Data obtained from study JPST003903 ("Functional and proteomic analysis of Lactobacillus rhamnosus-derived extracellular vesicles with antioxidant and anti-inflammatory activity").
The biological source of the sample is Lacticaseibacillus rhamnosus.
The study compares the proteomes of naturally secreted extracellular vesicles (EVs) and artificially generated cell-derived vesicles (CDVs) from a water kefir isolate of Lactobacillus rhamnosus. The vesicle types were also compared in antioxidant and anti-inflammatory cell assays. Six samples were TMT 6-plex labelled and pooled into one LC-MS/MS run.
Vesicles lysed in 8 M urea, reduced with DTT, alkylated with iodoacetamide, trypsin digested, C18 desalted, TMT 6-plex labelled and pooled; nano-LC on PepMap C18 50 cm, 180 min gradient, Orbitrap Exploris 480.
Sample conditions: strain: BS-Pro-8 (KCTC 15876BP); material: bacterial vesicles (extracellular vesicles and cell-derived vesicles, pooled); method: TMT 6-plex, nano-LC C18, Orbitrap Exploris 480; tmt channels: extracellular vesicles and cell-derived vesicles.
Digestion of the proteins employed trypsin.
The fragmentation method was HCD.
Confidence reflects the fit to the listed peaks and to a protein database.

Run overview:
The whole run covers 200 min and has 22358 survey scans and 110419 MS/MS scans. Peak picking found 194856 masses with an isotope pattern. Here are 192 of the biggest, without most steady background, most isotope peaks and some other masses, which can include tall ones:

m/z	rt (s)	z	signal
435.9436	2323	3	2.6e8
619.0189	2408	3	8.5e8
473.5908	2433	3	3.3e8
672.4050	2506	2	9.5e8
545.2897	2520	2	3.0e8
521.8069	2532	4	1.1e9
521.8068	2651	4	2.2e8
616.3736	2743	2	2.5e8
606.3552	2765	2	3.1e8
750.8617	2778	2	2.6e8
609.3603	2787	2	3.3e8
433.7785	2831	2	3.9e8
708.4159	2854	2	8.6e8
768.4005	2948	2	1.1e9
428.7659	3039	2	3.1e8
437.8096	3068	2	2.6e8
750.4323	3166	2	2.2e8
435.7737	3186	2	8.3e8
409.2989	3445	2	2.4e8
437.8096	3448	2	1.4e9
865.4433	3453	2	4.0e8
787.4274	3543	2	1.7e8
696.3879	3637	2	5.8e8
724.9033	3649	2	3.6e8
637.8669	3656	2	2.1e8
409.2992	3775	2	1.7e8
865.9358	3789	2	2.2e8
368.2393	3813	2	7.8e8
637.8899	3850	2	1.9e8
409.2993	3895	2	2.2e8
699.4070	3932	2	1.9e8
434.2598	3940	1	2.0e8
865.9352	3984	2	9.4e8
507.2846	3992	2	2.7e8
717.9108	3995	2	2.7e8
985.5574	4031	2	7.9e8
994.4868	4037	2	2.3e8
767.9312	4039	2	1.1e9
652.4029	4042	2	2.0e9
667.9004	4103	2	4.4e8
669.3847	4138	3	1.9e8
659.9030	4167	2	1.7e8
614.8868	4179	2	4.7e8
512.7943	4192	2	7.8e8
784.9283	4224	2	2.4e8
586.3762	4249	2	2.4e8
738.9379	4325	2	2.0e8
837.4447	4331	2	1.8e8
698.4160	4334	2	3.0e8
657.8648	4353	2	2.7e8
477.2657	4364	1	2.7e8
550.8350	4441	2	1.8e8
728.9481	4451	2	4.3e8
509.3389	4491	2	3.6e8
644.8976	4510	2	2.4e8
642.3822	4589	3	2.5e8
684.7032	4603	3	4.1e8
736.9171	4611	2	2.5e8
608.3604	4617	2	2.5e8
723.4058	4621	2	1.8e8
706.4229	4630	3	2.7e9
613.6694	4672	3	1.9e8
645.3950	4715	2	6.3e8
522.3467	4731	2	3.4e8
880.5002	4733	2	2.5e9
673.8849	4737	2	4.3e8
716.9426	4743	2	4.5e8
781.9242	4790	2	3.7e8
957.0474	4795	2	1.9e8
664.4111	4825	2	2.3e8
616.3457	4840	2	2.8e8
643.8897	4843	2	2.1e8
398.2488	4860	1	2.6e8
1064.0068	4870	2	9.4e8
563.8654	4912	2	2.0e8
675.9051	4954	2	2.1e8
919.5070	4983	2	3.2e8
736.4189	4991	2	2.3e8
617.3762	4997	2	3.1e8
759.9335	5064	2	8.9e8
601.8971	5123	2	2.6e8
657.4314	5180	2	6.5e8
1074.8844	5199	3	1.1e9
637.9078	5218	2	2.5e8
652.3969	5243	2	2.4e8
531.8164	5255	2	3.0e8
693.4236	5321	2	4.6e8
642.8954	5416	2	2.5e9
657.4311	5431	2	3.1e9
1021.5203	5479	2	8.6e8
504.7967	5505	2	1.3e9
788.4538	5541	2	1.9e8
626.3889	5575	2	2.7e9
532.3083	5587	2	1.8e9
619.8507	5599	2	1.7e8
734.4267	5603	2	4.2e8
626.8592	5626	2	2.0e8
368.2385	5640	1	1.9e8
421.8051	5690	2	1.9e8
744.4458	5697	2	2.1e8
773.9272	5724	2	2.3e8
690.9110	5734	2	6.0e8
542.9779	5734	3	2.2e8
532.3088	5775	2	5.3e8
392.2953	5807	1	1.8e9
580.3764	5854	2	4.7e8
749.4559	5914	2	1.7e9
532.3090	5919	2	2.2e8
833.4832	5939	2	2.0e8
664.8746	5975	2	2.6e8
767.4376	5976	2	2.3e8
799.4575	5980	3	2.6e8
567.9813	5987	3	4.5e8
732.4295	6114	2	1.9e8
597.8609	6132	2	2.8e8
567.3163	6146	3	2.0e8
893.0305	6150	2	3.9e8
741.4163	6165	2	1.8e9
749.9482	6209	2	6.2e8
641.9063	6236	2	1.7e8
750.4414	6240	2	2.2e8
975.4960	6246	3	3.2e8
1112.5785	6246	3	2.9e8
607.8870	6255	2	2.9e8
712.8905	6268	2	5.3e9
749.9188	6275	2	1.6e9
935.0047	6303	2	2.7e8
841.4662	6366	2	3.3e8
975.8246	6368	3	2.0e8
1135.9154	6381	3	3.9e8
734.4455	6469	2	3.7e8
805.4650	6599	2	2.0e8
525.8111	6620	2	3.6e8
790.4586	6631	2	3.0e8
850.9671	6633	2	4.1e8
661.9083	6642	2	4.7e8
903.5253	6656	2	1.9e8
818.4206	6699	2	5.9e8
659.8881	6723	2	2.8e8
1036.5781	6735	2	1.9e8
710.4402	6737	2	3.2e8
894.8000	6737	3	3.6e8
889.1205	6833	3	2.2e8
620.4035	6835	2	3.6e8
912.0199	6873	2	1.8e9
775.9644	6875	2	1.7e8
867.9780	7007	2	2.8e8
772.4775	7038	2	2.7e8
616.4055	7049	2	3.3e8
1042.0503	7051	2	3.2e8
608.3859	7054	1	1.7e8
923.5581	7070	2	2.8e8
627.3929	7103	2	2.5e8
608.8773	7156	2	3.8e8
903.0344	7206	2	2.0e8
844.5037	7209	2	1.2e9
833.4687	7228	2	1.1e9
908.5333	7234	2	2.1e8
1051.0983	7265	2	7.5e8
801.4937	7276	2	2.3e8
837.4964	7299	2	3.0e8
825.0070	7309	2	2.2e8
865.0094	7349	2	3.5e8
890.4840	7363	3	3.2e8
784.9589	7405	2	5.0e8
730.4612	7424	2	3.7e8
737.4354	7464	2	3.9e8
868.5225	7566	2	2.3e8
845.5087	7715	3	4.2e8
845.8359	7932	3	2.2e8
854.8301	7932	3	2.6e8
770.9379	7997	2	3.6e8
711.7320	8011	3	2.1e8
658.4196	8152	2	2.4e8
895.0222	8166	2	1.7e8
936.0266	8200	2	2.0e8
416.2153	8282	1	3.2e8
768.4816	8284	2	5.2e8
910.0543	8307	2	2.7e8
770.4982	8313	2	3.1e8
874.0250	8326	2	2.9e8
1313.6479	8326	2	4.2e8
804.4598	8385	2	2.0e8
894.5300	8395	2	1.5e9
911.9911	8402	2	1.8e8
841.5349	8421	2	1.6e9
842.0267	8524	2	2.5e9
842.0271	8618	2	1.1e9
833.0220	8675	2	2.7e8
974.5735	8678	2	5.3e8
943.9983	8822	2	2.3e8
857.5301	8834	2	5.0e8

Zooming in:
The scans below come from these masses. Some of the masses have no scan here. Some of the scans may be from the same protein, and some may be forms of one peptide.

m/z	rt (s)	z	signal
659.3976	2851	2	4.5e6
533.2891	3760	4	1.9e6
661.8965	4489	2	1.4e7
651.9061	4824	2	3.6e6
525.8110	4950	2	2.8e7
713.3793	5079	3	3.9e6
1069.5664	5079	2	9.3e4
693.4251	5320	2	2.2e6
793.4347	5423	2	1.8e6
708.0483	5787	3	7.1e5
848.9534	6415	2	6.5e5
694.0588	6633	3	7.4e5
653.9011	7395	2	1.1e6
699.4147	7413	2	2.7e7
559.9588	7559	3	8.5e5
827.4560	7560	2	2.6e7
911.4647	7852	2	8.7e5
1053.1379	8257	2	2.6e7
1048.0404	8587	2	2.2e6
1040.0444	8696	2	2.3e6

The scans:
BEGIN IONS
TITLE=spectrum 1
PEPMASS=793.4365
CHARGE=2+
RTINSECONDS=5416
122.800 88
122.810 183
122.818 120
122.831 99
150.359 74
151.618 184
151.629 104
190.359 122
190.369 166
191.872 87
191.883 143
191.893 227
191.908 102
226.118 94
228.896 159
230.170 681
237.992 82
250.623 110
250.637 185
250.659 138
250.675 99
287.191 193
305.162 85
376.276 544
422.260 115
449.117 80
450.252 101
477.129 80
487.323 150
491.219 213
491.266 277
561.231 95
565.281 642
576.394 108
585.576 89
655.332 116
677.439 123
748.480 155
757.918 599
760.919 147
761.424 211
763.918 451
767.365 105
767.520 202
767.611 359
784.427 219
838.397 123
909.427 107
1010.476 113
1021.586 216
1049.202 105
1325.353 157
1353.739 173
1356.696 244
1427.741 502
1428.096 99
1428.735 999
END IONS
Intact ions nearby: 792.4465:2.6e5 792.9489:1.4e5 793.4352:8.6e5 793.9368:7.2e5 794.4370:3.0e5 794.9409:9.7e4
Marked peaks: 376.28 is y1, 576.39 is y3, 677.44 is y4, 287.19 is b1, 909.43 is b7, 1010.48 is b8, 784.43 is p-H2O^2+, 230.17 is cleaved tag
Peptide call: (tmt)-GM(ox)GM(ox)TGLTVTK(tmt)
How sure: 30%
Source protein: Pyruvate oxidase (spxB, A0AAP8LVU2), if the peptide is right

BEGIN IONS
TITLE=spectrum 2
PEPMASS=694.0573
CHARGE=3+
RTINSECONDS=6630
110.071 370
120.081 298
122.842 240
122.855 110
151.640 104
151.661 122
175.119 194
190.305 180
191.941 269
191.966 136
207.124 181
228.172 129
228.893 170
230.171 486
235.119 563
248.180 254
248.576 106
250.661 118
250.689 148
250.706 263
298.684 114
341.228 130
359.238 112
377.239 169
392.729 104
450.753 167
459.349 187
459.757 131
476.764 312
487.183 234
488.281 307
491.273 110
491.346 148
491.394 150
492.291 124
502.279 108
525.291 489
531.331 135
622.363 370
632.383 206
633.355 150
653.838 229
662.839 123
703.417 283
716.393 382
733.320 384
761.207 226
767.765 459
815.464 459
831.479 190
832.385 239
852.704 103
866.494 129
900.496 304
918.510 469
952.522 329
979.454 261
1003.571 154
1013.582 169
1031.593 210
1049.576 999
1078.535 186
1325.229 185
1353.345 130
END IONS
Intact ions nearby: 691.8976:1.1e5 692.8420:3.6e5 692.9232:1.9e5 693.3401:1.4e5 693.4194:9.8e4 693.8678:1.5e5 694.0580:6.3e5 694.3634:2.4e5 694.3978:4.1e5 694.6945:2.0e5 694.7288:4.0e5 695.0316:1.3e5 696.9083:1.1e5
Marked peaks: 175.12 is y1, 359.24 is y3, 488.28 is y4, 716.39 is y6, 815.46 is y7, 952.52 is y8, 476.76 is y8^2+, 1049.58 is y9, 525.29 is y9^2+, 531.33 is b3, 632.38 is b4, 703.42 is b5, 831.48 is b6, 918.51 is b7, 1031.59 is b8, 633.36 is b10^2+, 341.23 is y3-H2O, 900.50 is b7-H2O, 1013.58 is b8-H2O, 207.12 is PH-CO internal, 235.12 is PH internal, 110.07 is imm. H, 230.17 is cleaved tag
Peptide call: (tmt)-TVTTAQSLPHVIDEAIR
How sure: 99%
Source protein: Pyruvate oxidase (spxB, A0AAP8LVU2)

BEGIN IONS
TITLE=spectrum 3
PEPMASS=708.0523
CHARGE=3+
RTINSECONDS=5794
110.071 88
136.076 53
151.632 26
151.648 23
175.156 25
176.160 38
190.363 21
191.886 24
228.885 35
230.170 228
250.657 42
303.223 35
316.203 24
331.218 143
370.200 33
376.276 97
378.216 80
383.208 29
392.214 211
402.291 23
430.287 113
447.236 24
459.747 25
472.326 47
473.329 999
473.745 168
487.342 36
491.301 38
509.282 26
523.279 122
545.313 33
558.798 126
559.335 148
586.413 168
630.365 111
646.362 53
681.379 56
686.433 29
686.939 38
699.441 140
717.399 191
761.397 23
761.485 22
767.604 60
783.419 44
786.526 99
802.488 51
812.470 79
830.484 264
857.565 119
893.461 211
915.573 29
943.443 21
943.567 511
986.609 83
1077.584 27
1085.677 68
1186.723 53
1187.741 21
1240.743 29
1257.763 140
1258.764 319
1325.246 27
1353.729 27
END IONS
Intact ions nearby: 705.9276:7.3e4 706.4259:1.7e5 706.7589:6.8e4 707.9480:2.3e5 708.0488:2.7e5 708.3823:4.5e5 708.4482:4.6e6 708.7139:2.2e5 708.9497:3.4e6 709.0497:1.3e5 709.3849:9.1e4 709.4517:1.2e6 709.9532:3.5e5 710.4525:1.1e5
Marked peaks: 376.28 is y1, 681.38 is y4, 893.46 is y6, 447.24 is y6^2+, 1077.58 is y8, 430.29 is b2, 545.31 is b3, 646.36 is b4, 783.42 is b5, 392.21 is b5^2+, 473.75 is b6^2+, 523.28 is b7^2+, 558.80 is b8^2+, 383.21 is b5-H2O^2+, 402.29 is a2, 110.07 is imm. H, 136.08 is imm. Y, 230.17 is cleaved tag
Peptide call: (tmt)-ISDTHYVALPDSSMK(tmt)
How sure: 90%
Source protein: ABC transporter ATP-binding protein (E6L36_06560, A0A508Z5G3)
Likely interfering peptide: (tmt)-TVEASIIPK(tmt) (2+, m/z 708.45): 473.33 is y2, 586.41 is y3, 630.37 is b4, 717.40 is b5, 786.53 is y5, 830.48 is b6, 857.57 is y6, 943.57 is b7, 986.61 is y7, 1085.68 is y8

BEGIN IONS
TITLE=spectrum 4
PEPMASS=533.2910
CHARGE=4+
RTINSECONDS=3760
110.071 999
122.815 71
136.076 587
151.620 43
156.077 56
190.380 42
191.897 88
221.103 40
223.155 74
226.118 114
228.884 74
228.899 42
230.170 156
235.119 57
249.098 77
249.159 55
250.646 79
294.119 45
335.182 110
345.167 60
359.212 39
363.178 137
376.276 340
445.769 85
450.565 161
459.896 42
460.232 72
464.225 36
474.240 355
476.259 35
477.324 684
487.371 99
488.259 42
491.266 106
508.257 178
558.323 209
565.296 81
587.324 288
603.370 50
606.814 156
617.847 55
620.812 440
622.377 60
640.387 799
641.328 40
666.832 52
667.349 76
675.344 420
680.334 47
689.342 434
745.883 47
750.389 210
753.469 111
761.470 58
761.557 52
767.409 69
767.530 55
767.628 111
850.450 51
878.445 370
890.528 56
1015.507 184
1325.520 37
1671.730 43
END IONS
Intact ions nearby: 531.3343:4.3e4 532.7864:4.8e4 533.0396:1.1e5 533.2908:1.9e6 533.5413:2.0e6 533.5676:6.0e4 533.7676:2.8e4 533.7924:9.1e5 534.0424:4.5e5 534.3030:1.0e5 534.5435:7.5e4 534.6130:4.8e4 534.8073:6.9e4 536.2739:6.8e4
Marked peaks: 376.28 is y1, 477.32 is y2, 640.39 is y3, 753.47 is y4, 890.53 is y5, 445.77 is y5^2+, 558.32 is y7^2+, 359.21 is b1, 474.24 is b2, 587.32 is b3, 750.39 is b4, 878.45 is b5, 1015.51 is b6, 508.26 is b6^2+, 620.81 is b8^2+, 689.34 is b9^2+, 459.90 is b9^3+, 745.88 is b10^2+, 622.38 is y3-H2O, 617.85 is y8-H2O^2+, 680.33 is b9-H2O^2+, 850.45 is a5, 226.12 is PQ internal, 235.12 is HP internal, 363.18 is QHP internal, 476.26 is PQHI internal, 110.07 is imm. H, 136.08 is imm. Y, 230.17 is cleaved tag
Peptide call: (tmt)-EDIYQHPQHIYTK(tmt)
How sure: 99%
Source protein: ABC transporter ATP-binding protein (E6L36_06560, A0A508Z5G3)

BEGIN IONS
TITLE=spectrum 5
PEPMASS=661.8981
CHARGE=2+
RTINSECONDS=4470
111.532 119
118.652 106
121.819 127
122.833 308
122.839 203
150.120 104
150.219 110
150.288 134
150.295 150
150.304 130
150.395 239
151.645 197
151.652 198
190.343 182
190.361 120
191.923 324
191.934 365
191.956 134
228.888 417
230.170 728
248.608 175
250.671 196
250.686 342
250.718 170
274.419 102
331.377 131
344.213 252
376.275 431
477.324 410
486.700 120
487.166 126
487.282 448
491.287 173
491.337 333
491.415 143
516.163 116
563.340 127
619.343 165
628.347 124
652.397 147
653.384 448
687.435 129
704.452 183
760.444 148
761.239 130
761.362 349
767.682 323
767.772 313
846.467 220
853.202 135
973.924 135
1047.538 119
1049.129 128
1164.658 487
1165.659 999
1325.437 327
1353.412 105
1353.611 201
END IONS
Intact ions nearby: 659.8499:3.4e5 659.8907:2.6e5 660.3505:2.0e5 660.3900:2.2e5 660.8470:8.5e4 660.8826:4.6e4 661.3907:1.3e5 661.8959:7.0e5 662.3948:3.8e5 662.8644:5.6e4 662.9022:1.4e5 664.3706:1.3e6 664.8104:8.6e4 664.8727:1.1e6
Marked peaks: 376.28 is y1, 477.32 is y2, 704.45 is y4, 344.21 is b1, 491.29 is b2, 619.34 is b3, 846.47 is b5, 653.38 is p-NH3^2+, 230.17 is cleaved tag
Peptide call: (tmt)-NFQNLTK(tmt)
How sure: 65%
Source protein: ABC transporter ATP-binding protein (E6L36_06560, A0A508Z5G3), if the peptide is right

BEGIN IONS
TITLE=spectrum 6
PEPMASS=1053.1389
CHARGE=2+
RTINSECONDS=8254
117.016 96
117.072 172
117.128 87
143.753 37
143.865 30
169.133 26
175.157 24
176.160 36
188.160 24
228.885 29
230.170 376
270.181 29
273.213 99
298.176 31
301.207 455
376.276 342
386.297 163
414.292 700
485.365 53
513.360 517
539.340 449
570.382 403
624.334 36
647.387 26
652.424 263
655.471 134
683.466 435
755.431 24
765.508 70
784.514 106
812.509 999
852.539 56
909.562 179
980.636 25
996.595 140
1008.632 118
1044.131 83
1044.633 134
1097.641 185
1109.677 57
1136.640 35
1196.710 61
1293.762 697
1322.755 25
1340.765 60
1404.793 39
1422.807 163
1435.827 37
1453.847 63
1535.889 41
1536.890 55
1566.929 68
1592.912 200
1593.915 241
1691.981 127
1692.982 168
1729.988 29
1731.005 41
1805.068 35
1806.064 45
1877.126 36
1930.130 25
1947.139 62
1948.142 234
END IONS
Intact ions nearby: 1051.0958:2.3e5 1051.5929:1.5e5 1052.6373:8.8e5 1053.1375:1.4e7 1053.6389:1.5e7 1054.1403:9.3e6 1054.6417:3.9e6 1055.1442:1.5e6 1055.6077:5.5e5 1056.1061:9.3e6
Marked peaks: 376.28 is y1, 539.34 is y2, 652.42 is y3, 765.51 is y4, 852.54 is y5, 996.60 is y7, 1097.64 is y8, 1293.76 is y10, 647.39 is y10^2+, 1422.81 is y11, 1535.89 is y12, 1592.91 is y13, 1691.98 is y14, 1805.07 is y15, 301.21 is b1, 414.29 is b2, 513.36 is b3, 570.38 is b4, 683.47 is b5, 812.51 is b6, 909.56 is b7, 1008.63 is b8, 1109.68 is b9, 1196.71 is b10, 1340.77 is b12, 1453.85 is b13, 1566.93 is b14, 1729.99 is b15, 1404.79 is y11-H2O, 1322.76 is b12-H2O, 1435.83 is b13-H2O, 273.21 is a1, 386.30 is a2, 485.37 is a3, 655.47 is a5, 784.51 is a6, 980.64 is a8, 1044.13 is p-H2O^2+, 270.18 is IVG internal, 298.18 is PVT internal, 230.17 is cleaved tag, 1044.63 is p-H2O^2+ isotope, 1536.89 is y12 isotope, 1593.92 is y13 isotope, 1692.98 is y14 isotope, 1731.01 is b15 isotope, 1806.06 is y15 isotope
Peptide call: (tmt)-AIVGLEPVTSGSIIYK(tmt)
How sure: 99%
Source protein: ABC transporter ATP-binding protein (E6L36_06560, A0A508Z5G3)

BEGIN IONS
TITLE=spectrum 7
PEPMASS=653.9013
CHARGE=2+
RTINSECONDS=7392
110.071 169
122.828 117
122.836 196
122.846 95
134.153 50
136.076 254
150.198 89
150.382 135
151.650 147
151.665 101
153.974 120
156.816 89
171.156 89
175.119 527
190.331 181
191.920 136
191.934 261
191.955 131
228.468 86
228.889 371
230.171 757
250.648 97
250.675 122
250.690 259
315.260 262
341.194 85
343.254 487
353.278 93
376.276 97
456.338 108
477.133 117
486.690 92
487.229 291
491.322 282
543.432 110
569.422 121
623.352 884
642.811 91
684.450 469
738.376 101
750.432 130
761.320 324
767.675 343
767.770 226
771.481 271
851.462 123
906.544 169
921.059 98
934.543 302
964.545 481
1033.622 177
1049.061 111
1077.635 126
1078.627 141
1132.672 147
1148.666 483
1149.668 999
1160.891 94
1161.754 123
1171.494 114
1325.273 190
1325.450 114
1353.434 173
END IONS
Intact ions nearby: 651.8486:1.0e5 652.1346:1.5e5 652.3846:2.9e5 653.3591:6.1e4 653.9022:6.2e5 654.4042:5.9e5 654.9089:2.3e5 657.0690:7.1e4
Marked peaks: 175.12 is y1, 623.35 is y5, 738.38 is y6, 851.46 is y7, 964.55 is y8, 343.25 is b1, 456.34 is b2, 569.42 is b3, 684.45 is b4, 771.48 is b5, 934.54 is b6, 1132.67 is b8, 315.26 is a1, 906.54 is a6, 136.08 is imm. Y, 230.17 is cleaved tag
Peptide call: (tmt)-ILLDSYVVR
How sure: 99%
Source protein: MurR/RpiR family transcriptional regulator (E6L36_01395, A0A508YLI9)

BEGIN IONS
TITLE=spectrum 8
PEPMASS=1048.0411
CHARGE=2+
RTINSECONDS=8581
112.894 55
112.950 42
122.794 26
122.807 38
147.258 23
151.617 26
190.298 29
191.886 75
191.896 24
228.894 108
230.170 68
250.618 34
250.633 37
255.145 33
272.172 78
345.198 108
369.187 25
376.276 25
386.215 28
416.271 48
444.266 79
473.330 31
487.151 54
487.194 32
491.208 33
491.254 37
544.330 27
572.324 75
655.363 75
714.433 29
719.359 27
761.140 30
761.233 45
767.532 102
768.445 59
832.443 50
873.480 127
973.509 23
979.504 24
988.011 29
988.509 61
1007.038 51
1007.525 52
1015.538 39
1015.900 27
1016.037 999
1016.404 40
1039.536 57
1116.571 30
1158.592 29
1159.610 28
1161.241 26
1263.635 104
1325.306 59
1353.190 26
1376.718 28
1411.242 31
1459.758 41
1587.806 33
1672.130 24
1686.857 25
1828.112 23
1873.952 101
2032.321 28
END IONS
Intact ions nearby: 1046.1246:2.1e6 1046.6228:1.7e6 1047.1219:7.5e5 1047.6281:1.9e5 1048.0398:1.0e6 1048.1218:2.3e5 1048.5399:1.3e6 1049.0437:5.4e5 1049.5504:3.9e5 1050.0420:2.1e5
Marked peaks: 272.17 is y2, 386.22 is y3, 873.48 is y8, 988.51 is y9, 1116.57 is y10, 1263.64 is y11, 1376.72 is y12, 345.20 is b1, 444.27 is b2, 572.32 is b3, 719.36 is b4, 832.44 is b5, 979.50 is b6, 255.15 is y2-NH3, 369.19 is y3-NH3, 1459.76 is y13-CH4SO, 1587.81 is y14-CH4SO, 655.36 is b4-CH4SO, 768.45 is b5-CH4SO, 1158.59 is b8-CH4SO, 416.27 is a2, 544.33 is a3, 1016.04 is p-CH4SO^2+, 230.17 is cleaved tag
Peptide call: (tmt)-DVQM(ox)IFQDSLSSLNPR
How sure: 99%
Source protein: ABC transporter ATP-binding protein (E6L36_06560, A0A508Z5G3)

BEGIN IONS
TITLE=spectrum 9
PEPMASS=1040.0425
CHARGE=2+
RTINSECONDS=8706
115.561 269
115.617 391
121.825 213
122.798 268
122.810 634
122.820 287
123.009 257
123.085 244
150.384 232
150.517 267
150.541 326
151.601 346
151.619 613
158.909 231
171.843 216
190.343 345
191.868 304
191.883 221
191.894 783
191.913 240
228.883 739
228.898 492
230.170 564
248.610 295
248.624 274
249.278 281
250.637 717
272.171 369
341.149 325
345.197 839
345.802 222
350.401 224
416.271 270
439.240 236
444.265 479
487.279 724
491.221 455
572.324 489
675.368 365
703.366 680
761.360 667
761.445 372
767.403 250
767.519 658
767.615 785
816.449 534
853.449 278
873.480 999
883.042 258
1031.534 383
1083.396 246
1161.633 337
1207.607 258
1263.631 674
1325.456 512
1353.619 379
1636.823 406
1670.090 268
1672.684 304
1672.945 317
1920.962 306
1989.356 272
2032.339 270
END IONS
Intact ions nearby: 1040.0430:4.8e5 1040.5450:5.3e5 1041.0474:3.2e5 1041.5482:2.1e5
Relative to scan 8, the neutral mass is about 16.00 Da lighter. The peaks in common include scan 8's b1, b2, b3, y2, y8 and y11. Moved by the same mass: that scan's b4 to 703.37, b5 to 816.45.
Marked peaks: 272.17 is y2, 873.48 is y8, 1263.63 is y11, 345.20 is b1, 444.27 is b2, 572.32 is b3, 703.37 is b4, 816.45 is b5, 416.27 is a2, 675.37 is a4, 1031.53 is p-NH3^2+, 230.17 is cleaved tag
Peptide call: (tmt)-DVQMIFQDSLSSLNPR
How sure: 90%
Source protein: ABC transporter ATP-binding protein (E6L36_06560, A0A508Z5G3)

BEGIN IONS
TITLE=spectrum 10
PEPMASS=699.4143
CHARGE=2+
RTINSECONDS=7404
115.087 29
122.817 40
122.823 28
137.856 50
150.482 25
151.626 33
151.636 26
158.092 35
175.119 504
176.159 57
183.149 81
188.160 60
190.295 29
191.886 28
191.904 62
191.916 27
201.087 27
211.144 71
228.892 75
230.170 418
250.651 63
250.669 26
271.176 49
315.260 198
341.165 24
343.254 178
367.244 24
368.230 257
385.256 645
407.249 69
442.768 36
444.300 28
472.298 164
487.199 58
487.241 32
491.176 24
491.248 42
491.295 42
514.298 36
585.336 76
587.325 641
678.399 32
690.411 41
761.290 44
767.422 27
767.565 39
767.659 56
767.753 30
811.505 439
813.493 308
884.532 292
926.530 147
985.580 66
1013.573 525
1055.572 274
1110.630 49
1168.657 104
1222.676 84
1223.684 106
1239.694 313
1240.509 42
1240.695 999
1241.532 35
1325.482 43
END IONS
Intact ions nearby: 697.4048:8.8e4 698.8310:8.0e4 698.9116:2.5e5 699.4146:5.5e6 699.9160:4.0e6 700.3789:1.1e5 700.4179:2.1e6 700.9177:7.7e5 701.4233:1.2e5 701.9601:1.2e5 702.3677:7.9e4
Marked peaks: 175.12 is y1, 385.26 is y3, 514.30 is y4, 585.34 is y5, 811.51 is y7, 926.53 is y8, 1055.57 is y9, 343.25 is b1, 472.30 is b2, 587.33 is b3, 813.49 is b5, 884.53 is b6, 1013.57 is b7, 1110.63 is b8, 158.09 is y1-NH3, 271.18 is y2-NH3, 367.24 is y3-H2O, 368.23 is y3-NH3, 315.26 is a1, 444.30 is a2, 985.58 is a7, 690.41 is p-H2O^2+, 183.15 is PI-CO internal, 201.09 is AE internal, 211.14 is PI internal, 230.17 is cleaved tag
Peptide call: (tmt)-IEDIIAEPIR
How sure: 99%
Source protein: ABC transporter ATP-binding protein (E6L36_06560, A0A508Z5G3)

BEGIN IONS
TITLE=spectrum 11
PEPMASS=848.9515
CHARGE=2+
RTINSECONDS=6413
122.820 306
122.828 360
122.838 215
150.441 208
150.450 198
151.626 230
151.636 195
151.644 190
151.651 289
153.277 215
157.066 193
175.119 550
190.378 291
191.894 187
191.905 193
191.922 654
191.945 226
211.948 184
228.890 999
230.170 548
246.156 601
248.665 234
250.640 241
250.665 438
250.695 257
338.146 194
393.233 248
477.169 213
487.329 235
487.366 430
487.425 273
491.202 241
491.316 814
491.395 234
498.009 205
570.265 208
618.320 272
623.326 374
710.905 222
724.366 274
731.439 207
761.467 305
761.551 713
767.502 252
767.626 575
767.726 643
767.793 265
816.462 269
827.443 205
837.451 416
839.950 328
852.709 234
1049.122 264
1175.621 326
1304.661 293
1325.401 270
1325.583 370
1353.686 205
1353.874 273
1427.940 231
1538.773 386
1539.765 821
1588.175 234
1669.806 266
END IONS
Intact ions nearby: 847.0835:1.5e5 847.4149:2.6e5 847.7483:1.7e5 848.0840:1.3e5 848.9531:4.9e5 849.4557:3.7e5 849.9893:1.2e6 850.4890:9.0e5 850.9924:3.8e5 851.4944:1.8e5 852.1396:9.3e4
Marked peaks: 175.12 is y1, 246.16 is y2, 618.32 is y6, 1175.62 is y11, 1304.66 is y12, 393.23 is b1, 623.33 is b3, 724.37 is b4, 837.45 is b5, 839.95 is p-H2O^2+, 230.17 is cleaved tag
Peptide call: (tmt)-YETTILEVGSEAR
How sure: 99%
Source protein: PTS sorbitol transporter subunit IIA (CYJ91_07440, A0AAP8LWD9)

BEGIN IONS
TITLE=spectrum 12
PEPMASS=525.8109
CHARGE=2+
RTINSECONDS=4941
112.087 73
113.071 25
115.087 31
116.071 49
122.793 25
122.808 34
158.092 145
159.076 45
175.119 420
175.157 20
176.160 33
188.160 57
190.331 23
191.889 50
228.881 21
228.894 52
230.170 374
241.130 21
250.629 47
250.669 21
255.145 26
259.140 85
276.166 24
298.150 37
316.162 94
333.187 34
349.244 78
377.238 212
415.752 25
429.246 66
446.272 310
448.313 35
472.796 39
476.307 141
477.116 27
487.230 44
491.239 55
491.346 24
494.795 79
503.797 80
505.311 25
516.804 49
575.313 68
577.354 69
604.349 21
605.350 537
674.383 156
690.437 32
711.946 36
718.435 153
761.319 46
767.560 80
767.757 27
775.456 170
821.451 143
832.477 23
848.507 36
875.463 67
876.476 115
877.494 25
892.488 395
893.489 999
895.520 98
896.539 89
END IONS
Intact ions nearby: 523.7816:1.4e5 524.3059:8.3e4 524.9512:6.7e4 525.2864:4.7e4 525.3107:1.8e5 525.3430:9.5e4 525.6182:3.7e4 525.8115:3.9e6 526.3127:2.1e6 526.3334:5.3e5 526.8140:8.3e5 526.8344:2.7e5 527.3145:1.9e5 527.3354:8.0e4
Marked peaks: 175.12 is y1, 276.17 is y2, 333.19 is y3, 446.27 is y4, 575.31 is y5, 674.38 is y6, 377.24 is b1, 476.31 is b2, 605.35 is b3, 718.44 is b4, 775.46 is b5, 158.09 is y1-NH3, 259.14 is y2-NH3, 316.16 is y3-NH3, 429.25 is y4-NH3, 349.24 is a1, 448.31 is a2, 577.35 is a3, 690.44 is a4, 516.80 is p-H2O^2+, 159.08 is GT internal, 112.09 is imm. R-NH3, 230.17 is cleaved tag
Peptide call: (tmt)-FVEIGTR
How sure: 99%
Source protein: ABC transporter ATP-binding protein (E6L36_06560, A0A508Z5G3)

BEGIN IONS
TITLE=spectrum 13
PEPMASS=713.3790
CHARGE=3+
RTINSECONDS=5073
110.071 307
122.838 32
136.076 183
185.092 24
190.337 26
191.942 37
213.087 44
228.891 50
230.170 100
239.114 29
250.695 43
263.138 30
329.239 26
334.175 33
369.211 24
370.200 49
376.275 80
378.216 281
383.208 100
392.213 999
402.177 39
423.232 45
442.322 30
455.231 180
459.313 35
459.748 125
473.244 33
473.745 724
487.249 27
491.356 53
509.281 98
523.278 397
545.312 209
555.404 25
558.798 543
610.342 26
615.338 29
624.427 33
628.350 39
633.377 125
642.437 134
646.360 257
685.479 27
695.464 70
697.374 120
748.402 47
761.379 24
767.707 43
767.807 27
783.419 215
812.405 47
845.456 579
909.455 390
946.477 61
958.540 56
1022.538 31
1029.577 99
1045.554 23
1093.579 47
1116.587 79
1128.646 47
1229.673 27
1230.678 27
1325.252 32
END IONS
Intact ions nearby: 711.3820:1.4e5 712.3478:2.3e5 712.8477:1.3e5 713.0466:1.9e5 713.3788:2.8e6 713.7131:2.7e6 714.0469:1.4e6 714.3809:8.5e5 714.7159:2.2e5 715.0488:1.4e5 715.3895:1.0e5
Compared with scan 3, this peptide measures about 15.98 Da heavier. Recurring here: that scan's b3, b4, b5, b5^2+, b6^2+, b7^2+, b8^2+ and y1. Moved by the same mass, divided by the ion's charge: scan 3's y4 to 697.37, y6 to 909.46, y6^2+ to 455.23, y8 to 1093.58.
Marked peaks: 376.28 is y1, 610.34 is y3, 697.37 is y4, 812.41 is y5, 909.46 is y6, 455.23 is y6^2+, 1022.54 is y7, 1093.58 is y8, 545.31 is b3, 646.36 is b4, 783.42 is b5, 392.21 is b5^2+, 946.48 is b6, 473.75 is b6^2+, 1045.55 is b7, 523.28 is b7^2+, 1116.59 is b8, 558.80 is b8^2+, 1229.67 is b9, 615.34 is b9^2+, 459.31 is y2-CH4SO, 633.38 is y4-CH4SO, 748.40 is y5-CH4SO, 845.46 is y6-CH4SO, 423.23 is y6-CH4SO^2+, 958.54 is y7-CH4SO, 1029.58 is y8-CH4SO, 1128.65 is y9-CH4SO, 628.35 is b4-H2O, 383.21 is b5-H2O^2+, 185.09 is PD-CO internal, 213.09 is PD internal, 239.11 is TH internal, 263.14 is YV internal, 334.18 is YVA internal, 402.18 is THY internal, 110.07 is imm. H, 136.08 is imm. Y, 230.17 is cleaved tag, 1230.68 is b9 isotope
Peptide call: (tmt)-ISDTHYVALPDSSM(ox)K(tmt)
How sure: 99%
Source protein: ABC transporter ATP-binding protein (E6L36_06560, A0A508Z5G3)

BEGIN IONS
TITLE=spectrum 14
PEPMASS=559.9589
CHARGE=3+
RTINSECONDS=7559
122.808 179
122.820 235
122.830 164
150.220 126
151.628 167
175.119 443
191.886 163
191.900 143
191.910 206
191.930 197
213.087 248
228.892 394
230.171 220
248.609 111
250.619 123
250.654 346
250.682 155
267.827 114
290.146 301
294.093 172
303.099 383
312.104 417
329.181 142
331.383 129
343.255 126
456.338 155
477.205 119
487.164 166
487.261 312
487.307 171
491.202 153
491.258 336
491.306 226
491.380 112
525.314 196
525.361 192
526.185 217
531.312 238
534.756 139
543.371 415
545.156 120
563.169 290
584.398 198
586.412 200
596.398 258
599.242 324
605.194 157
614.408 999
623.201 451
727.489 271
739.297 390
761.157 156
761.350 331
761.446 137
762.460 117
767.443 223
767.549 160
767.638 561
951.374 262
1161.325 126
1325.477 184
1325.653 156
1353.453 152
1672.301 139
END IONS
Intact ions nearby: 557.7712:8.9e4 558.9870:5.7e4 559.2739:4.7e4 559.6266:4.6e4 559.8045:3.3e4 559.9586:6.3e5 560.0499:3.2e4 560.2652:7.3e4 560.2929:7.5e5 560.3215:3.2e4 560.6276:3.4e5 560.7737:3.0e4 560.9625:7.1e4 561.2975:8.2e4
Marked peaks: 175.12 is y1, 290.15 is y2, 526.19 is y4, 739.30 is y6, 951.37 is y8, 343.26 is b1, 456.34 is b2, 543.37 is b3, 614.41 is b4, 727.49 is b5, 623.20 is y5-NH3, 312.10 is y5-NH3^2+, 525.36 is b3-H2O, 596.40 is b4-H2O, 586.41 is a4, 230.17 is cleaved tag
Peptide call: (tmt)-LLSAIPDVNPDDR + an aluminium ion in place of three protons (+23.958 Da) (site open)
How sure: 90%
Source protein: ABC transporter ATP-binding protein (E6L36_06560, A0A508Z5G3)

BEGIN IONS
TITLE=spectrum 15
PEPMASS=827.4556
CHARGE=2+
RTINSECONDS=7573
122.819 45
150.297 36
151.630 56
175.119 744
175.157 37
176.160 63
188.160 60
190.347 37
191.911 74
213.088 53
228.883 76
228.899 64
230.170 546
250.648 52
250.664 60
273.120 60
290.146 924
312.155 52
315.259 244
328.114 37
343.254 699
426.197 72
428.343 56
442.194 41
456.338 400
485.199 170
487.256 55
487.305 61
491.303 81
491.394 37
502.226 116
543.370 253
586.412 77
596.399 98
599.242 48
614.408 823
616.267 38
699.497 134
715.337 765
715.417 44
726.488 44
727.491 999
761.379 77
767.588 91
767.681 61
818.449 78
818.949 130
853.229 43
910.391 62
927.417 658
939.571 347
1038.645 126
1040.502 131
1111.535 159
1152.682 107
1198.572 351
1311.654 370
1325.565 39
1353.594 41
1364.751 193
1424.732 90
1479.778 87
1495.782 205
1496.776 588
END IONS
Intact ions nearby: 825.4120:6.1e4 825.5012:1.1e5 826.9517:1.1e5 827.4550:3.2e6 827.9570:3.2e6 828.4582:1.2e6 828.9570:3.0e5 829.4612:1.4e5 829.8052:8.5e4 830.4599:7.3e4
Compared with scan 14, this peptide measures about 23.96 Da lighter. The peaks in common include scan 14's b1, b2, b3, b4, b5, y1 and y2. Shifted by that mass: that scan's y4 to 502.23, y6 to 715.34, y8 to 927.42.
Marked peaks: 175.12 is y1, 290.15 is y2, 502.23 is y4, 616.27 is y5, 715.34 is y6, 927.42 is y8, 1040.50 is y9, 1111.54 is y10, 1198.57 is y11, 1311.65 is y12, 343.25 is b1, 456.34 is b2, 543.37 is b3, 614.41 is b4, 727.49 is b5, 939.57 is b7, 1038.65 is b8, 1152.68 is b9, 1364.75 is b11, 1479.78 is b12, 273.12 is y2-NH3, 485.20 is y4-NH3, 599.24 is y5-NH3, 910.39 is y8-NH3, 596.40 is b4-H2O, 315.26 is a1, 428.34 is a2, 586.41 is a4, 699.50 is a5, 818.45 is p-H2O^2+, 213.09 is PD internal, 312.16 is PDV internal, 328.11 is PDD internal, 426.20 is PDVN internal, 230.17 is cleaved tag, 818.95 is p-H2O^2+ isotope
Peptide call: (tmt)-LLSAIPDVNPDDR
How sure: 99%
Source protein: ABC transporter ATP-binding protein (E6L36_06560, A0A508Z5G3)

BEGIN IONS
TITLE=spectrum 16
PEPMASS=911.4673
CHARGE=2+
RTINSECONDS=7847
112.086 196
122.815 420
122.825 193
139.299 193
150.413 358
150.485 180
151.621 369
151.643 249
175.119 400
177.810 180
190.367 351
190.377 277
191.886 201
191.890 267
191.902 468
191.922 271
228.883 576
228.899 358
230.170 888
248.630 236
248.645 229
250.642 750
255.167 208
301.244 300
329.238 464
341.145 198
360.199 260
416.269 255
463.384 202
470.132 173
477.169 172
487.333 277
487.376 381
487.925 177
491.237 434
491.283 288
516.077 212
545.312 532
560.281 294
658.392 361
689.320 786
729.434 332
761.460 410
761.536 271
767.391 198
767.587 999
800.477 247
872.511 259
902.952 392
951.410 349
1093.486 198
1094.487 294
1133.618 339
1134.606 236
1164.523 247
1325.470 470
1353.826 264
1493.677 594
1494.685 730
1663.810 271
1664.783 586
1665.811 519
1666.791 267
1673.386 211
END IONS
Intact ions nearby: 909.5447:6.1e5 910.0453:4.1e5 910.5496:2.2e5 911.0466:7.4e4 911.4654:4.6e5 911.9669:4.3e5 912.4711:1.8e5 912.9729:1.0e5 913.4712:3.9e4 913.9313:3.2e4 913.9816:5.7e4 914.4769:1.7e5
Marked peaks: 175.12 is y1, 360.20 is y3, 560.28 is y5, 689.32 is y6, 951.41 is y8, 1093.49 is y10, 1164.52 is y11, 1493.68 is y14, 329.24 is b1, 416.27 is b2, 545.31 is b3, 658.39 is b4, 729.43 is b5, 800.48 is b6, 1133.62 is b9, 301.24 is a1, 902.95 is p-NH3^2+, 112.09 is imm. R-NH3, 230.17 is cleaved tag, 1494.69 is y14 isotope
Peptide call: (tmt)-VSELAAAFDEAEANR
How sure: 99%
Source protein: Pyruvate oxidase (spxB, A0AAP8LVU2)

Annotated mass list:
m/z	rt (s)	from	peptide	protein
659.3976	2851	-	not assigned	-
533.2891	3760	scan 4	(tmt)-EDIYQHPQHIYTK(tmt)	ABC transporter ATP-binding protein (A0A508Z5G3)
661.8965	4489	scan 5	(tmt)-NFQNLTK(tmt) (uncertain)	ABC transporter ATP-binding protein (A0A508Z5G3), if the peptide is right
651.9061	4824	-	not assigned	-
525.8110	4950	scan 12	(tmt)-FVEIGTR	ABC transporter ATP-binding protein (A0A508Z5G3)
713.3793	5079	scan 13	(tmt)-ISDTHYVALPDSSM(ox)K(tmt)	ABC transporter ATP-binding protein (A0A508Z5G3)
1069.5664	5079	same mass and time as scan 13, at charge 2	(tmt)-ISDTHYVALPDSSM(ox)K(tmt)	ABC transporter ATP-binding protein (A0A508Z5G3)
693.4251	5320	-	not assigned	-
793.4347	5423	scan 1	(tmt)-GM(ox)GM(ox)TGLTVTK(tmt) (only a guess)	spxB, if the peptide is right
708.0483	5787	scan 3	(tmt)-ISDTHYVALPDSSMK(tmt)	ABC transporter ATP-binding protein (A0A508Z5G3)
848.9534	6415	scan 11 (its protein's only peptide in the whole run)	(tmt)-YETTILEVGSEAR	PTS sorbitol transporter subunit IIA (A0AAP8LWD9) (rests on one peptide)
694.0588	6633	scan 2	(tmt)-TVTTAQSLPHVIDEAIR	spxB
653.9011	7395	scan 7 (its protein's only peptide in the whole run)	(tmt)-ILLDSYVVR	MurR/RpiR family transcriptional regulator (A0A508YLI9) (rests on one peptide)
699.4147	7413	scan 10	(tmt)-IEDIIAEPIR	ABC transporter ATP-binding protein (A0A508Z5G3)
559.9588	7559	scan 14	(tmt)-LLSAIPDVNPDDR with an aluminium ion in place of three protons (+23.958 Da); the site is not settled	ABC transporter ATP-binding protein (A0A508Z5G3)
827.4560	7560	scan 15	(tmt)-LLSAIPDVNPDDR	ABC transporter ATP-binding protein (A0A508Z5G3)
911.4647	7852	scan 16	(tmt)-VSELAAAFDEAEANR	spxB
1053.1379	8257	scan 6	(tmt)-AIVGLEPVTSGSIIYK(tmt)	ABC transporter ATP-binding protein (A0A508Z5G3)
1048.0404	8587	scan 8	(tmt)-DVQM(ox)IFQDSLSSLNPR	ABC transporter ATP-binding protein (A0A508Z5G3)
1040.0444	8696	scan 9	(tmt)-DVQMIFQDSLSSLNPR	ABC transporter ATP-binding protein (A0A508Z5G3)

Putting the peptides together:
- Scans 2 and 16: 2 peptides of Pyruvate oxidase (spxB, A0AAP8LVU2). These scans cover residues 133-149 and 510-524 of its 586 residues. Scan 1 may belong here too.
- Scans 3, 4, 6, 8, 9, 10, 12, 13, 14 and 15: 7 peptides of ABC transporter ATP-binding protein (E6L36_06560, A0A508Z5G3). These scans cover residues 59-74, 92-107, 110-119, 232-251, 253-265 and 299-313 of its 317 residues. Scan 5 may belong here too.